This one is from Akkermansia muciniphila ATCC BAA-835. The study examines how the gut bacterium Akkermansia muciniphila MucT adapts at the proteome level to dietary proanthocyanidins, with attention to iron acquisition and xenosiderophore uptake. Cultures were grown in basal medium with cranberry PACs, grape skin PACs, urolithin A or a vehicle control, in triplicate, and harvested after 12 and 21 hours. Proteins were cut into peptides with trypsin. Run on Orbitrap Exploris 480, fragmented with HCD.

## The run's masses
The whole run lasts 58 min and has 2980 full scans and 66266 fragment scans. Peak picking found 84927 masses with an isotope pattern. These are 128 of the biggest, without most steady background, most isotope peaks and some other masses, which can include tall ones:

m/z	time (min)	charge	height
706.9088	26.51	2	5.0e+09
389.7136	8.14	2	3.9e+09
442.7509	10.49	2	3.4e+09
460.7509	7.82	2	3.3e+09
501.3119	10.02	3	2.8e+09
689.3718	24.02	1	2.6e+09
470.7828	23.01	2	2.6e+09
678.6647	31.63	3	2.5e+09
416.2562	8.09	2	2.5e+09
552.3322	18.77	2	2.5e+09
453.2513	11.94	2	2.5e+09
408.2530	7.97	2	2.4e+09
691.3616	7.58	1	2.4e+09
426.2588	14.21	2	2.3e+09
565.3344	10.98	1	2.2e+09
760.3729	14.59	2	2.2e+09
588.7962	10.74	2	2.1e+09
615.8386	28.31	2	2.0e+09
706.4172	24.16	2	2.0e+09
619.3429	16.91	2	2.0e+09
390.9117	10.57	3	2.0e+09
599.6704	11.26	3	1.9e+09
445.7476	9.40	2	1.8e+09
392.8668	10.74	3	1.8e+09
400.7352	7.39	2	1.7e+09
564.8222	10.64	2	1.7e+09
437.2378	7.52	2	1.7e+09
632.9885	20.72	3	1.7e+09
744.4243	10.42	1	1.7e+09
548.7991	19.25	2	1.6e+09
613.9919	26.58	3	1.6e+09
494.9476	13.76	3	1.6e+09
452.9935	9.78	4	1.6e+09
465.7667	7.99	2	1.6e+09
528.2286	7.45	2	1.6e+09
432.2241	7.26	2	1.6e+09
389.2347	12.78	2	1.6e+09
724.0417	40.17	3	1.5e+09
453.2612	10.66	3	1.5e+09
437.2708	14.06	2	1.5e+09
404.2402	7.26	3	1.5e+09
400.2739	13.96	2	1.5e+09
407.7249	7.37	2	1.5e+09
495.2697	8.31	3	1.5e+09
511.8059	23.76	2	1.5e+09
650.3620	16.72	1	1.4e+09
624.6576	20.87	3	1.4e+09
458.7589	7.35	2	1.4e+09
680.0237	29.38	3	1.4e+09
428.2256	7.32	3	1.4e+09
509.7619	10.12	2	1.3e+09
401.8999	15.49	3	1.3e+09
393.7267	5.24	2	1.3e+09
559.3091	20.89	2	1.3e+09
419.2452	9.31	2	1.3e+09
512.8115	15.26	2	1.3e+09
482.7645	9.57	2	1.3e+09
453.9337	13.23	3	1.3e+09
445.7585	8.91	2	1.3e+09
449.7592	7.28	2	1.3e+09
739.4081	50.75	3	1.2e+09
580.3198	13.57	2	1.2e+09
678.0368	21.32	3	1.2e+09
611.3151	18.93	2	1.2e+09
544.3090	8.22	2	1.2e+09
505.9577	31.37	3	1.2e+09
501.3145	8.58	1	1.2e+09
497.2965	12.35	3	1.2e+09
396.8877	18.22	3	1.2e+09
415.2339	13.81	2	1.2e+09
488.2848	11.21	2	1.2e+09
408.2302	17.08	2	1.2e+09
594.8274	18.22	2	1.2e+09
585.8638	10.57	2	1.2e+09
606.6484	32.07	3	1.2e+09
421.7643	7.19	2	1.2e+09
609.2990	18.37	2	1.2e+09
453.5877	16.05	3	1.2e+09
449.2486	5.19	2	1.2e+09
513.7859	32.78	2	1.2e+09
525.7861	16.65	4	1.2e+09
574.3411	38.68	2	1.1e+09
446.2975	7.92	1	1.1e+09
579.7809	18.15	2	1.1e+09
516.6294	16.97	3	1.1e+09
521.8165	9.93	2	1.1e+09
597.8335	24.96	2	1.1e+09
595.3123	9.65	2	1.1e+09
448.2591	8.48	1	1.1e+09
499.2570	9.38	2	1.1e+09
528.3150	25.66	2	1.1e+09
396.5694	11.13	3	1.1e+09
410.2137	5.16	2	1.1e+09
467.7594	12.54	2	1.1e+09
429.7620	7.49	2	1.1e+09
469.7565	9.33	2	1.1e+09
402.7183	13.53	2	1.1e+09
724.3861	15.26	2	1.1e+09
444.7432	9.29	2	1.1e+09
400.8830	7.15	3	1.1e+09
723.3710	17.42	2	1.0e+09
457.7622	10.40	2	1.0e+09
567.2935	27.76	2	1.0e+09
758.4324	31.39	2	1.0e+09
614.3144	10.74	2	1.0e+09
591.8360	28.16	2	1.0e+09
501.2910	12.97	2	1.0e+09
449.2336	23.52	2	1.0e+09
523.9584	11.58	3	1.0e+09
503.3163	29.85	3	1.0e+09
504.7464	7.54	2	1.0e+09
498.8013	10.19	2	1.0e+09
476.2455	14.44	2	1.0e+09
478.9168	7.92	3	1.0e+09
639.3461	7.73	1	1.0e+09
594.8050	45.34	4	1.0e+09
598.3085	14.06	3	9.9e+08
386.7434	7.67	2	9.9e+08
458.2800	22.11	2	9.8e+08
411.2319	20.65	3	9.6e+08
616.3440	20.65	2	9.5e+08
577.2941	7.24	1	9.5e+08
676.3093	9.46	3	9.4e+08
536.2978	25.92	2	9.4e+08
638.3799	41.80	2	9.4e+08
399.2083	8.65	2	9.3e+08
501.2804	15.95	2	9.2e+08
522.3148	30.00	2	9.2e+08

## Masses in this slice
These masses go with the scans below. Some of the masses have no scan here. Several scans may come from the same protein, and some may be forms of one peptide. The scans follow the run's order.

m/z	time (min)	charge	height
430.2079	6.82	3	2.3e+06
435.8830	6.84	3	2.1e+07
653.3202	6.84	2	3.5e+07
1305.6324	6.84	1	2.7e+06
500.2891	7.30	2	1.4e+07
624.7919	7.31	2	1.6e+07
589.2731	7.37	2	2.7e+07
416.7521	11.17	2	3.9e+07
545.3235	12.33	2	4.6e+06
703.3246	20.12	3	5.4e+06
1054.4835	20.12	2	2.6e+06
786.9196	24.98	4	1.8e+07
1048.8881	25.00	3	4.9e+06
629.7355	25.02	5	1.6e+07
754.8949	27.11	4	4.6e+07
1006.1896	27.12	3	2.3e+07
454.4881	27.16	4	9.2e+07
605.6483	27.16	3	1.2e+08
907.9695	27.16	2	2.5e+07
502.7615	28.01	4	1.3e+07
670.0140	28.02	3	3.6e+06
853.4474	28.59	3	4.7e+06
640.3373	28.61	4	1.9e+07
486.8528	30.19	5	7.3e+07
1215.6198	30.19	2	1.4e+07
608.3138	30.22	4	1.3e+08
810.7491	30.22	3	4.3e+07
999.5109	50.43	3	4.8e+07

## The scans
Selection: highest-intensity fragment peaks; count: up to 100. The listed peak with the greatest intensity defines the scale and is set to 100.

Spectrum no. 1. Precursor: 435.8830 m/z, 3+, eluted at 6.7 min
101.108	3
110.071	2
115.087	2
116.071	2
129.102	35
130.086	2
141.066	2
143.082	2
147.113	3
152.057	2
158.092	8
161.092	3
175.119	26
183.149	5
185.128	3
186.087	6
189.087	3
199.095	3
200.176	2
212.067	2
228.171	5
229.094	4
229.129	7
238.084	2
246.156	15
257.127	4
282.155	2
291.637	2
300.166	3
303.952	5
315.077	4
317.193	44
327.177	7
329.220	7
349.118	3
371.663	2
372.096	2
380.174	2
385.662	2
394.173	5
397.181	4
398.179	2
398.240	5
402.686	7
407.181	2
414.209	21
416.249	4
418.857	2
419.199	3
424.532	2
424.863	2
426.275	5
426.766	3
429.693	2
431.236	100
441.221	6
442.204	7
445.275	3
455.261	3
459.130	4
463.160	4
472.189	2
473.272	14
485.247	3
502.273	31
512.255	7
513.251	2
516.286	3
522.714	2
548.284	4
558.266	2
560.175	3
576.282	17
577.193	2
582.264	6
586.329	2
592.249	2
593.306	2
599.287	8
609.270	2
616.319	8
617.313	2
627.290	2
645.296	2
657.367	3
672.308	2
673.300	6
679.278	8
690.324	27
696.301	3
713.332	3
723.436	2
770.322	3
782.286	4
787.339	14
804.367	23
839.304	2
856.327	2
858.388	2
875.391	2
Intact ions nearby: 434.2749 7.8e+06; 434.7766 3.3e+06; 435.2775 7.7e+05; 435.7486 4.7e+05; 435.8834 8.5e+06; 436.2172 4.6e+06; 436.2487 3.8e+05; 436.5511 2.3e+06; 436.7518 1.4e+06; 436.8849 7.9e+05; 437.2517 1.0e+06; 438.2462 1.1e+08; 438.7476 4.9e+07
Peak identities: 175.119: y1, 246.156: y2, 317.193: y3, 431.236: y4, 502.273: y5, 616.319: y6, 228.171: b2, 329.220: b3, 416.249: b4, 473.272: b5, 576.282: b6, 690.324: b7, 804.367: b8, 402.686: b8^2, 158.092: y1-NH3, 229.129: y2-NH3, 300.166: y3-NH3, 414.209: y4-NH3, 485.247: y5-NH3, 599.287: y6-NH3, 713.332: y7-NH3, 398.240: b4-H2O, 455.261: b5-H2O, 558.266: b6-H2O, 672.308: b7-H2O, 673.300: b7-NH3, 787.339: b8-NH3, 394.173: b8-NH3^2, 429.693: b9-NH3^2, 101.108: a1, 200.176: a2, 445.275: a5, 548.284: a6, 115.087: internal AA-CO, 143.082: internal AA, 161.092: internal TS-CO, 186.087: internal NA, 189.087: internal TS, 229.094: internal NN, 257.127: internal ANA, 349.118: internal TSGC
First choice: KVTSGCNNANAAR (very strong)
Protein: Glycoside hydrolase family 2 sugar binding (Amuc_0290, B2UMS6)

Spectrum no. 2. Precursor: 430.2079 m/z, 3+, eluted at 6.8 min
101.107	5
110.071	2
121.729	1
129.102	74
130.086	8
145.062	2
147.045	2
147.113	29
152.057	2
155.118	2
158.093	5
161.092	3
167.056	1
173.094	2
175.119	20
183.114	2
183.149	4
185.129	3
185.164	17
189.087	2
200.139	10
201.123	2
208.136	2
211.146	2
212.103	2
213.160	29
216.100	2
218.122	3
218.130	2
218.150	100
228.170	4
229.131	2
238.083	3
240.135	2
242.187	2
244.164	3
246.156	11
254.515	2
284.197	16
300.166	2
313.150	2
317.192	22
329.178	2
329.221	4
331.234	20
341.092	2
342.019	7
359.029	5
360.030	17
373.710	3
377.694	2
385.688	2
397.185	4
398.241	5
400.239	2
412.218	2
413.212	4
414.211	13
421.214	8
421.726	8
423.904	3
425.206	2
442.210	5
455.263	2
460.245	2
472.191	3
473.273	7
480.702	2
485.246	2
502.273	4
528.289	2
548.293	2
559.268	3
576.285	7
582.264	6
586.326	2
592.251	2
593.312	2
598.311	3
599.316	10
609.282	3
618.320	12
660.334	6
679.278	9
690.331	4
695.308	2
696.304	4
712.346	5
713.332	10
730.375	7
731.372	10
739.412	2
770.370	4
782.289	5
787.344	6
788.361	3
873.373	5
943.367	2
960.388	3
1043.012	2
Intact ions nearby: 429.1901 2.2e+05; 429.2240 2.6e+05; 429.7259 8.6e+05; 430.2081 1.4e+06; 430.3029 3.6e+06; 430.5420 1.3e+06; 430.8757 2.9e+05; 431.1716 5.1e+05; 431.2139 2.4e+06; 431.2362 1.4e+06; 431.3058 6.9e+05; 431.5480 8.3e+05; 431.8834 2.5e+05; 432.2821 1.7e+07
Relative to scan 1, the neutral mass is about 17.03 Da lighter. Recurring here: that scan's b2, b3, b5, b6, b7, y1, y2 and y3. Moved by the same mass: scan 1's y4 to 414.211, y5 to 485.246.
Peak identities: 175.119: y1, 246.156: y2, 317.192: y3, 414.211: y4, 485.246: y5, 713.332: y7, 873.373: y9, 960.388: y10, 480.702: y10^2, 228.170: b2, 329.221: b3, 473.273: b5, 576.285: b6, 690.331: b7, 158.093: y1-NH3, 229.131: y2-NH3, 300.166: y3-NH3, 397.185: y4-NH3, 582.264: y6-NH3, 696.304: y7-NH3, 943.367: y10-NH3, 472.191: y10-NH3^2, 211.146: b2-NH3, 398.241: b4-H2O, 455.263: b5-H2O, 787.344: b8-NH3, 101.107: a1
First choice: KVTSGCNNAN[Ammonia-loss]AAR (weak) or KVTSGCNN[Ammonia-loss]ANAAR (very weak)
The site of the modification is ambiguous.
Protein: Glycoside hydrolase family 2 sugar binding (Amuc_0290, B2UMS6), if the peptide is right

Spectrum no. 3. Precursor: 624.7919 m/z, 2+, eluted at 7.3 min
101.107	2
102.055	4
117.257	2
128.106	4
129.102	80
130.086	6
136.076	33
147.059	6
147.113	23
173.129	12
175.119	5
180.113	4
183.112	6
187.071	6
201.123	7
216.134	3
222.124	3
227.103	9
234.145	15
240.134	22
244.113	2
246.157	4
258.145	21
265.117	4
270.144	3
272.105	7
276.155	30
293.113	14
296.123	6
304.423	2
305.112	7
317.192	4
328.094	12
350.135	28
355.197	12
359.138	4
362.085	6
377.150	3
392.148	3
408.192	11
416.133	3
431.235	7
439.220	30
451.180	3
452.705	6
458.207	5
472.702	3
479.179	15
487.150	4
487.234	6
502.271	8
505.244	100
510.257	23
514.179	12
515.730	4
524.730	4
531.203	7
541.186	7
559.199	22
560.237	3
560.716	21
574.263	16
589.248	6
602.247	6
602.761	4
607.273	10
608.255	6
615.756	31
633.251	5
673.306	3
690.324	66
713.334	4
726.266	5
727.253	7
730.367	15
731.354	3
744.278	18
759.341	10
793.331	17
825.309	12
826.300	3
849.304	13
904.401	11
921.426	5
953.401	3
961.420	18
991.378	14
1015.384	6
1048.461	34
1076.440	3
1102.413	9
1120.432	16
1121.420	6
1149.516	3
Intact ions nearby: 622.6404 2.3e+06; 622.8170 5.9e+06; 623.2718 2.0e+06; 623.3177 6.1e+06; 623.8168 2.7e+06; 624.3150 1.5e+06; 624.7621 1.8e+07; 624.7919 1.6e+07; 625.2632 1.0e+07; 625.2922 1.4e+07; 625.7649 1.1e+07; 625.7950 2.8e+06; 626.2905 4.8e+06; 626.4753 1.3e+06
Peak identities: 175.119: y1, 246.157: y2, 317.192: y3, 431.235: y4, 502.271: y5, 730.367: y7, 904.401: y8, 452.705: y8^2, 961.420: y9, 1048.461: y10, 524.730: y10^2, 1149.516: y11, 201.123: b2, 713.334: y7-NH3, 472.702: y9-NH3^2, 515.730: y10-H2O^2, 183.112: b2-H2O, 270.144: b3-H2O, 173.129: a2
First choice: VTSGC[Propionamide]NNANAAR (weak)
Protein: Glycoside hydrolase family 2 sugar binding (Amuc_0290, B2UMS6), if the peptide is right

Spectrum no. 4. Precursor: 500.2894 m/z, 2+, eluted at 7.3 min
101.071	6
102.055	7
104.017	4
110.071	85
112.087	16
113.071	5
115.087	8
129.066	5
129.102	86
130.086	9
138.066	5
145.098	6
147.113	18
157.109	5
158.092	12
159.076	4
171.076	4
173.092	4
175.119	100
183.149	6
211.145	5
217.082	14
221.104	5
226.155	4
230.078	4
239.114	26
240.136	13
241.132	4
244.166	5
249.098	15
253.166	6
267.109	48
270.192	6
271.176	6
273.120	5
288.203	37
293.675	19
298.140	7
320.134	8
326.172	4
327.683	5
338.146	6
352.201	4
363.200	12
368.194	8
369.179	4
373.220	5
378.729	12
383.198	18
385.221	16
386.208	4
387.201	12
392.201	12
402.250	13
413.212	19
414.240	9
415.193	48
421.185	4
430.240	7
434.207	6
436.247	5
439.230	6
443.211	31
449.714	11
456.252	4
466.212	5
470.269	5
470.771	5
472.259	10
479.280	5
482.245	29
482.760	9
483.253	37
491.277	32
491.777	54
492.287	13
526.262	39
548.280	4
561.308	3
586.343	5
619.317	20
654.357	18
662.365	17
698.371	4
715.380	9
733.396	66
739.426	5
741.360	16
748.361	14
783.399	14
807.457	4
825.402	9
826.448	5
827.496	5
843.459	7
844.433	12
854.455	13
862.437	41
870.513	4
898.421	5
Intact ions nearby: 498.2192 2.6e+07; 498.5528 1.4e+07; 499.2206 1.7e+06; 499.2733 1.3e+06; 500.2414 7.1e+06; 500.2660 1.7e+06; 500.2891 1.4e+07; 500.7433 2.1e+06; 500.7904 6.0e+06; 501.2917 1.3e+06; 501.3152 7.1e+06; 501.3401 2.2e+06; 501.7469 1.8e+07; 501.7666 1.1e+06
Peak identities: 175.119: y1, 430.240: y4, 586.343: y5, 293.675: y5^2, 436.247: y8^2, 414.240: b4, 157.109: y1-H2O, 158.092: y1-NH3, 413.212: y4-NH3, 741.360: y7-NH3, 854.455: y8-NH3, 807.457: b8-H2O, 491.277: prec-H2O^2, 491.777: prec-NH3^2, 112.087: immonium R-NH3
First choice: KLGDRAPSR (strong)
Protein: Glycoside hydrolase family 2 sugar binding (Amuc_0290, B2UMS6)

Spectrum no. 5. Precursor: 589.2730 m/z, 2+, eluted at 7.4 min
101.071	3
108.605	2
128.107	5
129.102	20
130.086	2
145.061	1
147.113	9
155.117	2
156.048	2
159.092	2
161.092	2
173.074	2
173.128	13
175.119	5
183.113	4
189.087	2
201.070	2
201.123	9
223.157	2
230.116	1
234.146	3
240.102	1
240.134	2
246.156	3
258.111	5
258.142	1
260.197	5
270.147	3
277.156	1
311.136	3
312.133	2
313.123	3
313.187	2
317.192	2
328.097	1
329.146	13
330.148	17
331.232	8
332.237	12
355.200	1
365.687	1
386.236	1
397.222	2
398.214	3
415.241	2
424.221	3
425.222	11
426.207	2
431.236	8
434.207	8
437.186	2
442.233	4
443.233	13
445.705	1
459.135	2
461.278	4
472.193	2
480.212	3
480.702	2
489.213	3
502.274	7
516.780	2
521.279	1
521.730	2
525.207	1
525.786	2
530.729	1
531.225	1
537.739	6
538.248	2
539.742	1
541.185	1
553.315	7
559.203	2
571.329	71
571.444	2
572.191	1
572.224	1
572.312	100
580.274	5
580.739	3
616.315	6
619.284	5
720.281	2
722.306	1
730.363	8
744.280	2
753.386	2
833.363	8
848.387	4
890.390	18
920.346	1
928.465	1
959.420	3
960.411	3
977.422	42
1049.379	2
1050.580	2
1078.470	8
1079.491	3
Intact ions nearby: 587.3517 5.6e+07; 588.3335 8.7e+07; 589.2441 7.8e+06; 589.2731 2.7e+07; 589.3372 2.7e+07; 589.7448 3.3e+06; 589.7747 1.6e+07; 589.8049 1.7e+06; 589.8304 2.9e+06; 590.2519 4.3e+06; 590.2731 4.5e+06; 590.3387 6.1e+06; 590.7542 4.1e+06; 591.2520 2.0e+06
Against scan 1, this peptide measures about 128.10 Da lighter. Shared peaks include scan 1's y1, y2, y3, y4, y5 and y6. Moved by the same mass: scan 1's b3 to 201.123 (b2 here).
Peak identities: 175.119: y1, 246.156: y2, 317.192: y3, 431.236: y4, 502.274: y5, 616.315: y6, 730.363: y7, 365.687: y7^2, 833.363: y8, 890.390: y9, 445.705: y9^2, 977.422: y10, 489.213: y10^2, 1078.470: y11, 539.742: y11^2, 201.123: b2, 437.186: y9-NH3^2, 959.420: y10-H2O, 480.212: y10-H2O^2, 480.702: y10-NH3^2, 530.729: y11-H2O^2, 531.225: y11-NH3^2, 183.113: b2-H2O, 270.147: b3-H2O, 173.128: a2, 580.274: prec-H2O^2
First choice: VTSGCNNANAAR (very strong)
Protein: Glycoside hydrolase family 2 sugar binding (Amuc_0290, B2UMS6)

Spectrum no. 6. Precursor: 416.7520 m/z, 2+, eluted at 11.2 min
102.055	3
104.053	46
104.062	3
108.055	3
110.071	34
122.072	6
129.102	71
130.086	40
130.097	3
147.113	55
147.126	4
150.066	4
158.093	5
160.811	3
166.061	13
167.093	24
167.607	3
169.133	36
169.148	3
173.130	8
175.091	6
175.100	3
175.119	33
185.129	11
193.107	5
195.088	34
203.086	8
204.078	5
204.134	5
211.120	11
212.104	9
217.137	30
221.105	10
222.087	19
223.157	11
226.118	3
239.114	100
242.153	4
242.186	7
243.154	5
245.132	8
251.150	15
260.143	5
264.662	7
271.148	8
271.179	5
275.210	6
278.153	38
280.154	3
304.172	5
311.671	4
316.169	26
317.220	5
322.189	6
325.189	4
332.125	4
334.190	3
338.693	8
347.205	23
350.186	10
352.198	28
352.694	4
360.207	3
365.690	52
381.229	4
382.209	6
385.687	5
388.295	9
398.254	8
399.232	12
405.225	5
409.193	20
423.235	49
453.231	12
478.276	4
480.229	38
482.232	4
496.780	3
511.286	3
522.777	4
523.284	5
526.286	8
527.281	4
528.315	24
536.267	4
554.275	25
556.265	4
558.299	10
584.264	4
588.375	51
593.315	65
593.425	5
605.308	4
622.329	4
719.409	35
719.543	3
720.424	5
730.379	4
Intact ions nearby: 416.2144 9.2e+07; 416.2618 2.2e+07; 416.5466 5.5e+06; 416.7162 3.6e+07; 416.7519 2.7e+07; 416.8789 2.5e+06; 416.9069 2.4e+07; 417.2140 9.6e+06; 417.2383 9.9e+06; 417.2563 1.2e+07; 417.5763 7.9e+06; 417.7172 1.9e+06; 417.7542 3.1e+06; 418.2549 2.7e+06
Peak identities: 147.113: y1, 275.210: y2, 388.295: y3, 588.375: y5, 719.409: y6, 360.207: y6^2, 245.132: b2, 316.169: b3, 558.299: b5, 129.102: y1-H2O, 130.086: y1-NH3, 217.137: a2, 332.125: internal MAE, 102.055: immonium E, 104.053: immonium M
First choice: LMAELKK (very strong)
Protein: Glycoside hydrolase family 2 sugar binding (Amuc_0290, B2UMS6)
Probable co-eluting peptide: THIAMMK (2+), giving 239.114: b2, 278.153: y2, 352.198: b3, 409.193: y3, 423.235: b4, 480.229: y4, 554.275: b5, 593.315: y5, 730.379: y6

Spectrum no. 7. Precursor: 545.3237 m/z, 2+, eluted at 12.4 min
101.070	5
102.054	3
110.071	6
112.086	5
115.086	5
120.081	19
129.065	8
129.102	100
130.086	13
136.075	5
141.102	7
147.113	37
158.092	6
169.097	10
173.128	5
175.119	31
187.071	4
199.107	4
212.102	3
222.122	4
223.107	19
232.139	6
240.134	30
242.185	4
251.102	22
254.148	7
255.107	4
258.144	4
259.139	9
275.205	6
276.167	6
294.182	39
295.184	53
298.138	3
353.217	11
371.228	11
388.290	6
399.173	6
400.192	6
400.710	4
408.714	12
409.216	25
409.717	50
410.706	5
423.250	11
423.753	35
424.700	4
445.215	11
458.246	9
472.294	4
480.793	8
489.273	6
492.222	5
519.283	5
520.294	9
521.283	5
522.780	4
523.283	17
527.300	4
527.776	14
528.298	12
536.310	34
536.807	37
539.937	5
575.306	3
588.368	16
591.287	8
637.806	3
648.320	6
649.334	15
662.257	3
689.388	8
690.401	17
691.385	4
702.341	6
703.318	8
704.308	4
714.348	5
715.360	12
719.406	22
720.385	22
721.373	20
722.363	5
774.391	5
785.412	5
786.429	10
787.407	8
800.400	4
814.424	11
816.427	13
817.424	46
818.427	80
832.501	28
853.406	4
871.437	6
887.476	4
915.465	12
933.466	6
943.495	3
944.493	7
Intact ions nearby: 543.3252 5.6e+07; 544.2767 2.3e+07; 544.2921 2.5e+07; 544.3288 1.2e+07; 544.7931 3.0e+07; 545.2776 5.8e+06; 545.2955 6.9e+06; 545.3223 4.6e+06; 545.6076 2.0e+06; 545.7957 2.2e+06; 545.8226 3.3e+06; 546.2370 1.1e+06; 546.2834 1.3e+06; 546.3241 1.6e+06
Against scan 6, this peptide measures about 257.14 Da heavier. Shared peaks include scan 6's y1, y2, y3, y5 and y6.
Peak identities: 147.113: y1, 275.205: y2, 388.290: y3, 588.368: y5, 719.406: y6, 832.501: y7, 480.793: y8^2, 258.144: b2, 371.228: b3, 702.341: b6, 129.102: y1-H2O, 130.086: y1-NH3, 472.294: y8-NH3^2, 240.134: b2-H2O, 353.217: b3-H2O, 102.054: a1, 536.310: prec-H2O^2, 536.807: prec-NH3^2
First choice: EKLMAELKK (very strong)
Protein: Glycoside hydrolase family 2 sugar binding (Amuc_0290, B2UMS6)

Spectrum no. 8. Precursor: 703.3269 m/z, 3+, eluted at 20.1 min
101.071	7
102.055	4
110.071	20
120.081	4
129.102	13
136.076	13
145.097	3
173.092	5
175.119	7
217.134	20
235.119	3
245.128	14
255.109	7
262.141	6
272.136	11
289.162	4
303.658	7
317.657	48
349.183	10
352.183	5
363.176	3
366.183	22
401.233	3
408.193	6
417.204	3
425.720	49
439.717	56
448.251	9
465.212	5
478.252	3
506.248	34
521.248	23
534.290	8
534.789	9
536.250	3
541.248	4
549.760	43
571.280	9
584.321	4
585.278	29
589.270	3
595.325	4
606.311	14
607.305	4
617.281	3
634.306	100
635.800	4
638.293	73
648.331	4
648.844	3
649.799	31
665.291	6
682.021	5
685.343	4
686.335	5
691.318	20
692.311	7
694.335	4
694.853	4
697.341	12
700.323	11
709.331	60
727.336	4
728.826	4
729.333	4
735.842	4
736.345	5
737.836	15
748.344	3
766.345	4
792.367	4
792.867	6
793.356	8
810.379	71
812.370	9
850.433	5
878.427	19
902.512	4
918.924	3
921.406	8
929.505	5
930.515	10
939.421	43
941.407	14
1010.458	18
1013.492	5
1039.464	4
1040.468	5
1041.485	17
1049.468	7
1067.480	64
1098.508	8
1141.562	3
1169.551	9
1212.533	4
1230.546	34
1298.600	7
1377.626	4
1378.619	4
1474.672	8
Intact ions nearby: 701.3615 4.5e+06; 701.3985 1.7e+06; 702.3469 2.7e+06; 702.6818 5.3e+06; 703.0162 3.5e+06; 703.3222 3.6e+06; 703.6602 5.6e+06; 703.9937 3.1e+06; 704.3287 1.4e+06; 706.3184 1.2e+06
Peak identities: 175.119: y1, 349.183: y3, 448.251: y4, 638.293: y6, 709.331: y7, 810.379: y8, 939.421: y9, 1010.458: y10, 1067.480: y11, 1230.546: y12, 1474.672: y14, 737.836: y14^2, 918.924: y17^2, 272.136: b2, 506.248: b4, 634.306: b5, 317.657: b5^2, 366.183: b6^2, 878.427: b7, 439.717: b7^2, 1041.485: b8, 521.248: b8^2, 1098.508: b9, 549.760: b9^2, 1169.551: b10, 585.278: b10^2, 1298.600: b11, 649.799: b11^2, 700.323: b12^2, 735.842: b13^2, 245.128: y2-NH3, 691.318: y7-H2O, 692.311: y7-NH3, 792.367: y8-H2O, 793.356: y8-NH3, 921.406: y9-H2O, 1049.468: y11-H2O, 1212.533: y12-H2O, 728.826: y14-H2O^2, 792.867: y15-H2O^2, 255.109: b2-NH3, 617.281: b5-NH3, 541.248: b9-NH3^2, 727.336: b13-NH3^2, 478.252: a4, 606.311: a5, 850.433: a7, 1013.492: a8, 1141.562: a10, 145.097: internal TA-CO, 173.092: internal TA, 235.119: internal PH, 363.176: internal PHQ, 408.193: internal PFY, 465.212: internal PFYG, 536.250: internal QPFY, 665.291: internal PFYGAE, 101.071: immonium Q, 102.055: immonium E, 110.071: immonium H, 120.081: immonium F, 136.076: immonium Y, 729.333: y14-H2O^2 iso1, 736.345: b13^2 iso1
First choice: DRPHQPFYGAETASCVSSR (very strong)
Protein: Glycoside hydrolase family 2 sugar binding (Amuc_0290, B2UMS6)

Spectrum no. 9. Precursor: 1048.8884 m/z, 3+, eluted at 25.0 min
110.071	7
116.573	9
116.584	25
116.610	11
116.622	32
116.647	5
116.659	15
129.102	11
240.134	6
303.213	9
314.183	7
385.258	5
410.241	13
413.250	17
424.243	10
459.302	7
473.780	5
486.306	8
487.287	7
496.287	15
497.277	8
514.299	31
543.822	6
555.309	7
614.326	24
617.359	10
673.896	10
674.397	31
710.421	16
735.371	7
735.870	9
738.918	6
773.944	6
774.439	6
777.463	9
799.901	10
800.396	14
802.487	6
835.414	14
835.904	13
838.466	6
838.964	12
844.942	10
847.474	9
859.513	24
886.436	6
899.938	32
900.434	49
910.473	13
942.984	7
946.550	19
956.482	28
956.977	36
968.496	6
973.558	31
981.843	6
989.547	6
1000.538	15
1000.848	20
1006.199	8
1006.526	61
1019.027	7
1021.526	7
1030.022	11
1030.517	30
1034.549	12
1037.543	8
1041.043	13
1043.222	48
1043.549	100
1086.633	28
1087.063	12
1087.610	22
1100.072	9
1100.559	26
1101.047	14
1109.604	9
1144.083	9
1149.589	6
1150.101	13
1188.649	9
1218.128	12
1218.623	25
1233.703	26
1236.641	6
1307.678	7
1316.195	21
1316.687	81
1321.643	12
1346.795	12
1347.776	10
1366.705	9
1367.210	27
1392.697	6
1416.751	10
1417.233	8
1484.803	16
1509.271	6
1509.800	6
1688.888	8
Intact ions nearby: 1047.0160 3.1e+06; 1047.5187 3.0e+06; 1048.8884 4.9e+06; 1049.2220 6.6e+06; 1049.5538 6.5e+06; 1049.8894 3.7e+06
Peak identities: 303.213: y2, 459.302: y4, 674.397: y6, 802.487: y7, 859.513: y8, 973.558: y9, 487.287: y9^2, 1086.633: y10, 543.822: y10^2, 1233.703: y11, 617.359: y11^2, 1346.795: y12, 673.896: y12^2, 773.944: y14^2, 838.466: y15^2, 1100.072: y20^2, 1149.589: y21^2, 1218.128: y22^2, 1316.195: y24^2, 1366.705: y25^2, 314.183: b3, 413.250: b4, 514.299: b5, 710.421: b7, 847.474: b8, 424.243: b8^2, 946.550: b9, 473.780: b9^2, 1109.604: b10, 555.309: b10^2, 735.371: b14^2, 799.901: b15^2, 835.414: b16^2, 899.938: b17^2, 956.482: b18^2, 1030.022: b19^2, 129.102: y1-H2O, 385.258: y3-NH3, 1307.678: y24-NH3^2, 496.287: b5-H2O, 497.277: b5-NH3, 486.306: a5, 1043.222: prec-NH3^3, 110.071: immonium H, 735.870: b14^2 iso1, 774.439: y14^2 iso1, 838.964: y15^2 iso1, 900.434: b17^2 iso1, 956.977: b18^2 iso1, 1043.549: prec-NH3^3 iso1, 1218.623: y22^2 iso1, 1367.210: y25^2 iso1
First choice: KGQVTPVHVYTSGDEAELFLNGKSQGVRK (very strong)
Protein: Glycoside hydrolase family 2 sugar binding (Amuc_0290, B2UMS6)

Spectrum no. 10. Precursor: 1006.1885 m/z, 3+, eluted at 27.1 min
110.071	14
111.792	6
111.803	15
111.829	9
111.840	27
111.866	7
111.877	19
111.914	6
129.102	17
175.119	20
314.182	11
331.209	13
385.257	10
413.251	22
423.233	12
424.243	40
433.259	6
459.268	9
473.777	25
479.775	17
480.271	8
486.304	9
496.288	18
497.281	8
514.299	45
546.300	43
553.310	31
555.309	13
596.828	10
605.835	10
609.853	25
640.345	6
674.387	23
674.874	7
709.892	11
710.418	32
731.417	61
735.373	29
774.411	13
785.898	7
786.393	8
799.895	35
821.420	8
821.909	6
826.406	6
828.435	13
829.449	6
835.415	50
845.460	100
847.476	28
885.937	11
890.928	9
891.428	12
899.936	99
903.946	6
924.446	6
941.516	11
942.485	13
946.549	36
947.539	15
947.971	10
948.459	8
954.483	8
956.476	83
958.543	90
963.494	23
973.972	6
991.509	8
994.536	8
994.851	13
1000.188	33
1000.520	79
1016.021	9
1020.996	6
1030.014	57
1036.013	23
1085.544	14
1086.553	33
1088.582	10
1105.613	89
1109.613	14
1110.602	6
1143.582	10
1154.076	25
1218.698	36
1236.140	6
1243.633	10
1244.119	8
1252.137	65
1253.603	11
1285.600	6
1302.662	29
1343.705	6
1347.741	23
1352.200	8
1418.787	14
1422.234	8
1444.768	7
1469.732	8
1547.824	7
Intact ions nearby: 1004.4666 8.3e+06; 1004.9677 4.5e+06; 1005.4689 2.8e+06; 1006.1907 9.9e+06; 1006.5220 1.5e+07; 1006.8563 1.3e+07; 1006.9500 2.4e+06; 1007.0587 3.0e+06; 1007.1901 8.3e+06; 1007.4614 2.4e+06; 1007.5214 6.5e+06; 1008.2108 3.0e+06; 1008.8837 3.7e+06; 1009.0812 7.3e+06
Relative to scan 9, this peptide measures about 128.10 Da lighter. The peaks in common include scan 9's b10, b10^2, b14^2, b15^2, b16^2, b17^2, b18^2 and b19^2. Moved by the same mass: that scan's y2 to 175.119 (y1 here), y4 to 331.209 (y3 here), y6 to 546.300 (y5 here), y8 to 731.417 (y7 here), y9 to 845.460 (y8 here).
Peak identities: 175.119: y1, 331.209: y3, 459.268: y4, 546.300: y5, 731.417: y7, 845.460: y8, 423.233: y8^2, 958.543: y9, 479.775: y9^2, 1105.613: y10, 553.310: y10^2, 1218.698: y11, 609.853: y11^2, 1347.741: y12, 1418.787: y13, 709.892: y13^2, 1547.824: y14, 774.411: y14^2, 903.946: y17^2, 954.483: y18^2, 1036.013: y19^2, 1085.544: y20^2, 1154.076: y21^2, 1252.137: y23^2, 1302.662: y24^2, 1352.200: y25^2, 963.494: y27^3, 314.182: b3, 413.251: b4, 514.299: b5, 710.418: b7, 847.476: b8, 424.243: b8^2, 946.549: b9, 473.777: b9^2, 1109.613: b10, 555.309: b10^2, 605.835: b11^2, 1469.732: b14, 735.373: b14^2, 799.895: b15^2, 835.415: b16^2, 899.936: b17^2, 956.476: b18^2, 1030.014: b19^2, 1086.553: b20^2, 1143.582: b21^2, 1236.140: b23^2, 828.435: y8-NH3, 941.516: y9-NH3, 1088.582: y10-NH3, 1243.633: y23-NH3^2, 496.288: b5-H2O, 596.828: b11-H2O^2, 640.345: b12-H2O^2, 826.406: b16-H2O^2, 890.928: b17-H2O^2, 891.428: b17-NH3^2, 947.971: b18-NH3^2, 1020.996: b19-H2O^2, 385.257: a4, 486.304: a5, 1000.188: prec-H2O^3, 1000.520: prec-NH3^3, 433.259: internal PVHV, 110.071: immonium H
First choice: KGQVTPVHVYTSGDEAELFLNGKSQGVR (very strong)
Protein: Glycoside hydrolase family 2 sugar binding (Amuc_0290, B2UMS6)

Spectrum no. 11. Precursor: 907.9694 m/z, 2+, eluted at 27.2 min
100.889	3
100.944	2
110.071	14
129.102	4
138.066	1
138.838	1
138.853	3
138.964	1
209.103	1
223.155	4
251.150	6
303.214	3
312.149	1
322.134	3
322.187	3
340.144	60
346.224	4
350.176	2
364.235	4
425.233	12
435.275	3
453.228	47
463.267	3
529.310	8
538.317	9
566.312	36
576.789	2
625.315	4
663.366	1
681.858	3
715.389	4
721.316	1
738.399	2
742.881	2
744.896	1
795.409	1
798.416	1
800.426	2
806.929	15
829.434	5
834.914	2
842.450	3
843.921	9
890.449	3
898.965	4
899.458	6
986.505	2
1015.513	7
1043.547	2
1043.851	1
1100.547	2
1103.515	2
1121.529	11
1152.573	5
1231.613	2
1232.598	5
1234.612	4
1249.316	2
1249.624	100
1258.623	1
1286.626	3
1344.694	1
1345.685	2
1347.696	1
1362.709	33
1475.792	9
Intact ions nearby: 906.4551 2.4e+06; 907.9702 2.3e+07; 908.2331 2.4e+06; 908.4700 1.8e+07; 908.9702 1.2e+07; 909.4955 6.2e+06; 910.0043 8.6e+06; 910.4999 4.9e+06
Peak identities: 303.214: y2, 529.310: y4, 715.389: y5, 829.434: y6, 1015.513: y7, 1152.573: y8, 576.789: y8^2, 1249.624: y9, 625.315: y9^2, 1362.709: y10, 681.858: y10^2, 1475.792: y11, 738.399: y11^2, 806.929: y12^2, 842.450: y13^2, 340.144: b3, 453.228: b4, 566.312: b5, 663.366: b6, 800.426: b7, 986.505: b8, 1100.547: b9, 1286.626: b10, 834.914: b13^2, 129.102: y1-H2O, 1231.613: y9-H2O, 1232.598: y9-NH3, 1344.694: y10-H2O, 1345.685: y10-NH3, 798.416: y12-NH3^2, 322.134: b3-H2O, 312.149: a3, 425.233: a4, 538.317: a5, 1258.623: a10, 898.965: prec-H2O^2, 899.458: prec-NH3^2, 209.103: internal AH, 223.155: internal HI-CO, 251.150: internal HI, 322.187: internal AHI, 364.235: internal HIL, 435.275: internal AHIL, 721.316: internal PHWNW, 110.071: immonium H
First choice: MAHILPHWNWPERK (very strong)
Protein: Glycoside hydrolase family 2 sugar binding (Amuc_0290, B2UMS6)

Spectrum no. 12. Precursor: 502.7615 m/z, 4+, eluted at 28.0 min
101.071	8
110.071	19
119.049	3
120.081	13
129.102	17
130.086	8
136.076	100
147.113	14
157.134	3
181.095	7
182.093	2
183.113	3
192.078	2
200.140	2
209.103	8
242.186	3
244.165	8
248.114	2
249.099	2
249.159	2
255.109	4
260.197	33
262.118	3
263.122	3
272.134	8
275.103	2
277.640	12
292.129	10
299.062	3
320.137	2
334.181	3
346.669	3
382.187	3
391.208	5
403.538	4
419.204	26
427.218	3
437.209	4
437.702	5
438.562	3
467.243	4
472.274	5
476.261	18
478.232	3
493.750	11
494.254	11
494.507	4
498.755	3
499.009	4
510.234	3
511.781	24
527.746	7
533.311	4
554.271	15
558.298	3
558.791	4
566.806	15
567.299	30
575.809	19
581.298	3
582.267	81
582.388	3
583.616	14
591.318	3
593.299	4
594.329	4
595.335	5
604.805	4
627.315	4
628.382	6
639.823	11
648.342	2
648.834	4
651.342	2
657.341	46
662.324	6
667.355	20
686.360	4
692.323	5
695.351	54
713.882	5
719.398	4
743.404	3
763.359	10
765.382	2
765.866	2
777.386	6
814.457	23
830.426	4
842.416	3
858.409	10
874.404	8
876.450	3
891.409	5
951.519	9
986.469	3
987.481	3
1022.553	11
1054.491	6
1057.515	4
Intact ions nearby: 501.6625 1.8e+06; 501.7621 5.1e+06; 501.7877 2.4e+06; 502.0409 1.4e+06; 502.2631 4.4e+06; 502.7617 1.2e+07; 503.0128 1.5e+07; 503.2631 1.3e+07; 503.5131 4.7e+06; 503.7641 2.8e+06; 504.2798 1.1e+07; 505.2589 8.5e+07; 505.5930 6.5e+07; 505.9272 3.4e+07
Peak identities: 147.113: y1, 260.197: y2, 472.274: y4, 628.382: y5, 814.457: y6, 951.519: y7, 476.261: y7^2, 1022.553: y8, 511.781: y8^2, 575.809: y9^2, 657.341: y10^2, 438.562: y10^3, 713.882: y11^2, 272.134: b2, 419.204: b3, 582.267: b4, 695.351: b5, 858.409: b6, 986.469: b7, 1057.515: b8, 583.616: b13^3, 129.102: y1-H2O, 130.086: y1-NH3, 242.186: y2-H2O, 566.806: y9-H2O^2, 567.299: y9-NH3^2, 648.342: y10-H2O^2, 648.834: y10-NH3^2, 255.109: b2-NH3, 391.208: a3, 554.271: a4, 667.355: a5, 209.103: internal AH, 292.129: internal YQ, 467.243: internal RFY, 101.071: immonium Q, 110.071: immonium H, 120.081: immonium F, 136.076: immonium Y, 987.481: b7 iso1
First choice: DRFYIYQAHWRPDLK (very strong)
Protein: Glycoside hydrolase family 2 sugar binding (Amuc_0290, B2UMS6)

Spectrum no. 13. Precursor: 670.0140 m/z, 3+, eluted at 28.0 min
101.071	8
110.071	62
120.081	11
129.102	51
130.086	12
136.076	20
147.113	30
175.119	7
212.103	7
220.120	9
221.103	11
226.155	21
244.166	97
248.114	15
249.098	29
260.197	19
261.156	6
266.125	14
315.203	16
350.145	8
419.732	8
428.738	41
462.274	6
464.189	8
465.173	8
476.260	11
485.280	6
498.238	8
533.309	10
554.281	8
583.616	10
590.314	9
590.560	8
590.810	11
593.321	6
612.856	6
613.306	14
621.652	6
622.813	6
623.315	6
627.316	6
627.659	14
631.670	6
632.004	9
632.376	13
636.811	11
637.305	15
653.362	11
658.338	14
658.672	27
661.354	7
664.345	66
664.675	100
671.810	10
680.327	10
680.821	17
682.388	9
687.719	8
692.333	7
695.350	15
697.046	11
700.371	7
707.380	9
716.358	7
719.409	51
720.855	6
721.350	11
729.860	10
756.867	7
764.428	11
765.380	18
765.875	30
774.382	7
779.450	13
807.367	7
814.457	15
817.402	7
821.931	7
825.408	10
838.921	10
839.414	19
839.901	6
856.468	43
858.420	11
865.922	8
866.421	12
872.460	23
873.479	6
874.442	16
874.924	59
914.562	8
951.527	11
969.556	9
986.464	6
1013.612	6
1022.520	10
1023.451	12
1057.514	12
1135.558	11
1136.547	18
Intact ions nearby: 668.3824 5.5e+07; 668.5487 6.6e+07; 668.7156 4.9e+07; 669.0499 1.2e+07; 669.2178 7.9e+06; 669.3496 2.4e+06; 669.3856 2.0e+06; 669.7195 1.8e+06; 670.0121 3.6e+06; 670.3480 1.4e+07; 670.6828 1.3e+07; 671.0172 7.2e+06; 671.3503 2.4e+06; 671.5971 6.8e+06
Same neutral mass as scan 12, in a different charge state and at about the same time. The peaks in common include that scan's b6, b7, b8, y1, y2, y6, y7 and y7^2.
Peak identities: 147.113: y1, 260.197: y2, 814.457: y6, 951.527: y7, 476.260: y7^2, 631.670: y14^3, 695.350: b5, 858.420: b6, 986.464: b7, 1057.514: b8, 817.402: b12^2, 874.924: b13^2, 129.102: y1-H2O, 130.086: y1-NH3, 865.922: b13-H2O^2, 866.421: b13-NH3^2, 664.345: prec-NH3^3, 101.071: immonium Q, 110.071: immonium H, 120.081: immonium F, 136.076: immonium Y, 632.004: y14^3 iso1, 664.675: prec-NH3^3 iso1
First choice: DRFYIYQAHWRPDLK (very strong)
Protein: Glycoside hydrolase family 2 sugar binding (Amuc_0290, B2UMS6)

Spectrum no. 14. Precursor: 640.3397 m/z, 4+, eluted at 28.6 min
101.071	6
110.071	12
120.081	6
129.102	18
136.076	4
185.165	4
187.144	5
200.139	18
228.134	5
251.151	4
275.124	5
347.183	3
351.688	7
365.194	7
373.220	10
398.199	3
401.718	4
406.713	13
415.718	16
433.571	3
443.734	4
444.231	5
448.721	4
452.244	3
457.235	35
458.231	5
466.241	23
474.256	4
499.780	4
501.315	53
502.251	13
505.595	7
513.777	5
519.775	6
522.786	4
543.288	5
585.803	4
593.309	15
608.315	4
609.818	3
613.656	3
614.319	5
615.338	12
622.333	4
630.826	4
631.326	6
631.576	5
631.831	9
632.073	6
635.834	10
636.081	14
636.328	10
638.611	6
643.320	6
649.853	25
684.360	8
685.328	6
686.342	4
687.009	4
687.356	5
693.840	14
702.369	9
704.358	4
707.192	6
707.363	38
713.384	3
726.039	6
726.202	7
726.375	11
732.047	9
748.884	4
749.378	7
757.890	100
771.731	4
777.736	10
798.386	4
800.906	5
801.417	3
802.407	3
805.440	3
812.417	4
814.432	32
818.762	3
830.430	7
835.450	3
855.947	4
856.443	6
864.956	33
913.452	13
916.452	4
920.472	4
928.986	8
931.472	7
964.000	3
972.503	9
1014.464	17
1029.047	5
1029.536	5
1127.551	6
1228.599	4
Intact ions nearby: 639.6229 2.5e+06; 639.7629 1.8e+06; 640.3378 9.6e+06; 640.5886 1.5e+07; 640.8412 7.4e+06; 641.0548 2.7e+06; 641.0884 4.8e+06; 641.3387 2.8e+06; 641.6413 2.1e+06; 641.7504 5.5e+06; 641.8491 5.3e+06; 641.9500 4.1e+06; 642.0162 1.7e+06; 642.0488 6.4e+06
Peak identities: 501.315: y4, 519.775: y8^2, 593.309: y9^2, 649.853: y10^2, 433.571: y10^3, 707.363: y11^2, 757.890: y12^2, 505.595: y12^3, 814.432: y13^2, 543.288: y13^3, 864.956: y14^2, 928.986: y15^2, 972.503: y16^2, 1029.047: y17^2, 732.047: y18^3, 777.736: y19^3, 228.134: b2, 365.194: b3, 502.251: b4, 615.338: b5, 702.369: b6, 351.688: b6^2, 830.430: b7, 415.718: b7^2, 931.472: b8, 466.241: b8^2, 522.786: b9^2, 630.826: b11^2, 687.356: b12^2, 129.102: y1-H2O, 748.884: y12-H2O^2, 749.378: y12-NH3^2, 855.947: y14-H2O^2, 856.443: y14-NH3^2, 920.472: y15-NH3^2, 347.183: b3-H2O, 684.360: b6-H2O, 812.417: b7-H2O, 406.713: b7-H2O^2, 457.235: b8-H2O^2, 513.777: b9-H2O^2, 200.139: a2, 474.256: a4, 635.834: prec-H2O^4, 636.081: prec-NH3^4, 251.151: internal LH, 275.124: internal HH, 101.071: immonium Q, 110.071: immonium H, 120.081: immonium F, 631.326: b11^2 iso1, 631.831: b11^2 iso2, 636.328: prec-NH3^4 iso1
First choice: NLHHISQTLTDLFHREDPTRK (very strong)
Protein: Glycoside hydrolase family 2 sugar binding (Amuc_0290, B2UMS6)

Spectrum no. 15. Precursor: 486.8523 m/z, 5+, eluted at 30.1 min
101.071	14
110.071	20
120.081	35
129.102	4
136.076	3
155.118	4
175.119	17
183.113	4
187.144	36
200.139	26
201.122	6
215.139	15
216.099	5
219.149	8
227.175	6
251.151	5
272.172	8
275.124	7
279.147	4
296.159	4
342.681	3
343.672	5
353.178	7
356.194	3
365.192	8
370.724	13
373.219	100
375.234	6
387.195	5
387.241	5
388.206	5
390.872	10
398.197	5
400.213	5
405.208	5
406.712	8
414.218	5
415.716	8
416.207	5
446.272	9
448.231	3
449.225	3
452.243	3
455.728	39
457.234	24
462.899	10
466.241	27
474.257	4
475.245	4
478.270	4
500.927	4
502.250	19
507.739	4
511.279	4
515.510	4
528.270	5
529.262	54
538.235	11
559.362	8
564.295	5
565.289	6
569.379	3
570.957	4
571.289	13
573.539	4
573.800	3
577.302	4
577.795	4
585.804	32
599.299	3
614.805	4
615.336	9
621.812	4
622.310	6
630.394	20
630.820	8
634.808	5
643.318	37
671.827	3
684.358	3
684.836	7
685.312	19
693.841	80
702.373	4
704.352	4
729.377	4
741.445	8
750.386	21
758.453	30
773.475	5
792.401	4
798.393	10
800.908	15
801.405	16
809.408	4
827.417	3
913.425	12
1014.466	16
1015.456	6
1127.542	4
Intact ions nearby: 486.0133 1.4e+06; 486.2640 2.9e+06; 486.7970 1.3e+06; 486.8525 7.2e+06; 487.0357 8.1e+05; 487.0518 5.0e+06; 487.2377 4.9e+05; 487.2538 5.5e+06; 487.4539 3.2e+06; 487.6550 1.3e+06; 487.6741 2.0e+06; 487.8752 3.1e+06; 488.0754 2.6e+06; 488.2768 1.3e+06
Relative to scan 14, this peptide measures about 128.10 Da lighter. Recurring here: that scan's b3, b4, b5, b6, b7^2, b8^2 and b11^2. Shifted by that mass, divided by the ion's charge: that scan's y4 to 373.219 (y3 here), y8^2 to 455.728 (y7^2 here), y9^2 to 529.262 (y8^2 here), y10^2 to 585.804 (y9^2 here), y10^3 to 390.872 (y9^3 here).
Peak identities: 175.119: y1, 373.219: y3, 387.195: y6^2, 455.728: y7^2, 529.262: y8^2, 353.178: y8^3, 585.804: y9^2, 390.872: y9^3, 643.318: y10^2, 693.841: y11^2, 462.899: y11^3, 750.386: y12^2, 800.908: y13^2, 365.192: b3, 502.250: b4, 615.336: b5, 702.373: b6, 415.716: b7^2, 466.241: b8^2, 630.820: b11^2, 356.194: y3-NH3, 634.808: y10-NH3^2, 684.836: y11-H2O^2, 792.401: y13-NH3^2, 684.358: b6-H2O, 342.681: b6-H2O^2, 406.712: b7-H2O^2, 457.234: b8-H2O^2, 621.812: b11-H2O^2, 622.310: b11-NH3^2, 200.139: a2, 474.257: a4, 183.113: internal IS-H2O, 187.144: internal TL-CO, 201.122: internal IS, 215.139: internal TL, 216.099: internal SQ, 251.151: internal LH, 275.124: internal HH, 388.206: internal LHH, 538.235: internal HRED, 101.071: immonium Q, 110.071: immonium H, 120.081: immonium F, 801.405: y13^2 iso1
First choice: NLHHISQTLTDLFHREDPTR (very strong)
Protein: Glycoside hydrolase family 2 sugar binding (Amuc_0290, B2UMS6)

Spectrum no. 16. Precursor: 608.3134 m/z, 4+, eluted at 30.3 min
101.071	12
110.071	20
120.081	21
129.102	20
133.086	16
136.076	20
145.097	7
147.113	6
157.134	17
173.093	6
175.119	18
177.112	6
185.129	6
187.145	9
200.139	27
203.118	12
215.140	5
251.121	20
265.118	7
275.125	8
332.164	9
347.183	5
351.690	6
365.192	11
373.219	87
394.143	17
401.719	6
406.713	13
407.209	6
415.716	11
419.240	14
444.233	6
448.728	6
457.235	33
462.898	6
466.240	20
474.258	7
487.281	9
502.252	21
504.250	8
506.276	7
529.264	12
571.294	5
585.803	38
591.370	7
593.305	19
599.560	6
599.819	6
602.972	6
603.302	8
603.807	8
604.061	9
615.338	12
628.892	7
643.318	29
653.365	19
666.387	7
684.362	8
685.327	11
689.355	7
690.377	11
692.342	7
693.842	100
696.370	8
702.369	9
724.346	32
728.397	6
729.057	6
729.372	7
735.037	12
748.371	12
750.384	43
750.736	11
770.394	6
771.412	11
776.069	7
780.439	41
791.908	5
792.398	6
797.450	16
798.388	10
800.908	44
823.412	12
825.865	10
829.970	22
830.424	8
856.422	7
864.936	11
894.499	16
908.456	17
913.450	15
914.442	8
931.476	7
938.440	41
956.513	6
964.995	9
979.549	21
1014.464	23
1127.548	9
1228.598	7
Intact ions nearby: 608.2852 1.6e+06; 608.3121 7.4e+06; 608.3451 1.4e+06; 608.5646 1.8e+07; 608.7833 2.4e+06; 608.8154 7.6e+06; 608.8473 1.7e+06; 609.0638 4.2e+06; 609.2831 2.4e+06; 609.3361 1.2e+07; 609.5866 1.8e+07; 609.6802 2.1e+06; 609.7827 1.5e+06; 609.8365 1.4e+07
The same neutral mass as scan 15, at another charge and at about the same time. Recurring here: scan 15's y3, y8^2, y9^2, y10^2, y11^2, y11^3, y12^2 and y13^2.
Peak identities: 175.119: y1, 373.219: y3, 529.264: y8^2, 585.803: y9^2, 643.318: y10^2, 693.842: y11^2, 462.898: y11^3, 750.384: y12^2, 800.908: y13^2, 864.936: y14^2, 908.456: y15^2, 964.995: y16^2, 689.355: y17^3, 735.037: y18^3, 365.192: b3, 502.252: b4, 615.338: b5, 702.369: b6, 351.690: b6^2, 830.424: b7, 415.716: b7^2, 931.476: b8, 466.240: b8^2, 685.327: y11-NH3^2, 791.908: y13-H2O^2, 792.398: y13-NH3^2, 856.422: y14-NH3^2, 347.183: b3-H2O, 684.362: b6-H2O, 406.713: b7-H2O^2, 407.209: b7-NH3^2, 914.442: b8-NH3, 457.235: b8-H2O^2, 200.139: a2, 474.258: a4, 603.807: prec-H2O^4, 604.061: prec-NH3^4, 187.145: internal TL-CO, 215.140: internal TL, 275.125: internal HH, 101.071: immonium Q, 110.071: immonium H, 120.081: immonium F
First choice: NLHHISQTLTDLFHREDPTR (very strong)
Protein: Glycoside hydrolase family 2 sugar binding (Amuc_0290, B2UMS6)

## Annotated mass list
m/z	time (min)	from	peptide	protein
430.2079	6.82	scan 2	KVTSGCNNAN[Ammonia-loss]AAR (uncertain)	Glycoside hydrolase family 2 sugar binding (B2UMS6), if the peptide is right
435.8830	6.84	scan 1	KVTSGCNNANAAR	Glycoside hydrolase family 2 sugar binding (B2UMS6)
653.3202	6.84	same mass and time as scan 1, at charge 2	KVTSGCNNANAAR	Glycoside hydrolase family 2 sugar binding (B2UMS6)
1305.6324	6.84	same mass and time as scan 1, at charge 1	KVTSGCNNANAAR	Glycoside hydrolase family 2 sugar binding (B2UMS6)
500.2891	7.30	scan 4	KLGDRAPSR	Glycoside hydrolase family 2 sugar binding (B2UMS6)
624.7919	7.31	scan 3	VTSGC[Propionamide]NNANAAR (only a guess)	Glycoside hydrolase family 2 sugar binding (B2UMS6), if the peptide is right
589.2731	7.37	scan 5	VTSGCNNANAAR	Glycoside hydrolase family 2 sugar binding (B2UMS6)
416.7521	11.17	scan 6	LMAELKK	Glycoside hydrolase family 2 sugar binding (B2UMS6)
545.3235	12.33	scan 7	EKLMAELKK	Glycoside hydrolase family 2 sugar binding (B2UMS6)
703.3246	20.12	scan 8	DRPHQPFYGAETASCVSSR	Glycoside hydrolase family 2 sugar binding (B2UMS6)
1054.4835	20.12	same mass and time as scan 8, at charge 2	DRPHQPFYGAETASCVSSR	Glycoside hydrolase family 2 sugar binding (B2UMS6)
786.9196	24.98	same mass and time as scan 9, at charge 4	KGQVTPVHVYTSGDEAELFLNGKSQGVRK	Glycoside hydrolase family 2 sugar binding (B2UMS6)
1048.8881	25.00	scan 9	KGQVTPVHVYTSGDEAELFLNGKSQGVRK	Glycoside hydrolase family 2 sugar binding (B2UMS6)
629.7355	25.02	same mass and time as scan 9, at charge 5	KGQVTPVHVYTSGDEAELFLNGKSQGVRK	Glycoside hydrolase family 2 sugar binding (B2UMS6)
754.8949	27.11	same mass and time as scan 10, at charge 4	KGQVTPVHVYTSGDEAELFLNGKSQGVR	Glycoside hydrolase family 2 sugar binding (B2UMS6)
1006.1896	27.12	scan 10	KGQVTPVHVYTSGDEAELFLNGKSQGVR	Glycoside hydrolase family 2 sugar binding (B2UMS6)
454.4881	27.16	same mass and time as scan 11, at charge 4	MAHILPHWNWPERK	Glycoside hydrolase family 2 sugar binding (B2UMS6)
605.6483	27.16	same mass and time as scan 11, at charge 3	MAHILPHWNWPERK	Glycoside hydrolase family 2 sugar binding (B2UMS6)
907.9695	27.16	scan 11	MAHILPHWNWPERK	Glycoside hydrolase family 2 sugar binding (B2UMS6)
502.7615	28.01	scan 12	DRFYIYQAHWRPDLK	Glycoside hydrolase family 2 sugar binding (B2UMS6)
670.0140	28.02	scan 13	DRFYIYQAHWRPDLK	Glycoside hydrolase family 2 sugar binding (B2UMS6)
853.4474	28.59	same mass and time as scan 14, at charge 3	NLHHISQTLTDLFHREDPTRK	Glycoside hydrolase family 2 sugar binding (B2UMS6)
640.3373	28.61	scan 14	NLHHISQTLTDLFHREDPTRK	Glycoside hydrolase family 2 sugar binding (B2UMS6)
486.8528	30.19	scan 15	NLHHISQTLTDLFHREDPTR	Glycoside hydrolase family 2 sugar binding (B2UMS6)
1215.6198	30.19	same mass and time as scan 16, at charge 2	NLHHISQTLTDLFHREDPTR	Glycoside hydrolase family 2 sugar binding (B2UMS6)
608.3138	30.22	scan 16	NLHHISQTLTDLFHREDPTR	Glycoside hydrolase family 2 sugar binding (B2UMS6)
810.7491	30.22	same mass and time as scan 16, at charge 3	NLHHISQTLTDLFHREDPTR	Glycoside hydrolase family 2 sugar binding (B2UMS6)
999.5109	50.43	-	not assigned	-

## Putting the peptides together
- Scans 1, 4, 5, 6, 7, 8, 9, 10, 11, 12, 13, 14, 15 and 16: 12 peptides of Glycoside hydrolase family 2 sugar binding (Amuc_0290, B2UMS6). These scans cover residues 581-613, 638-656, 738-754 and 769-825 of its 986 residues. Scans 2 and 3 may belong here too.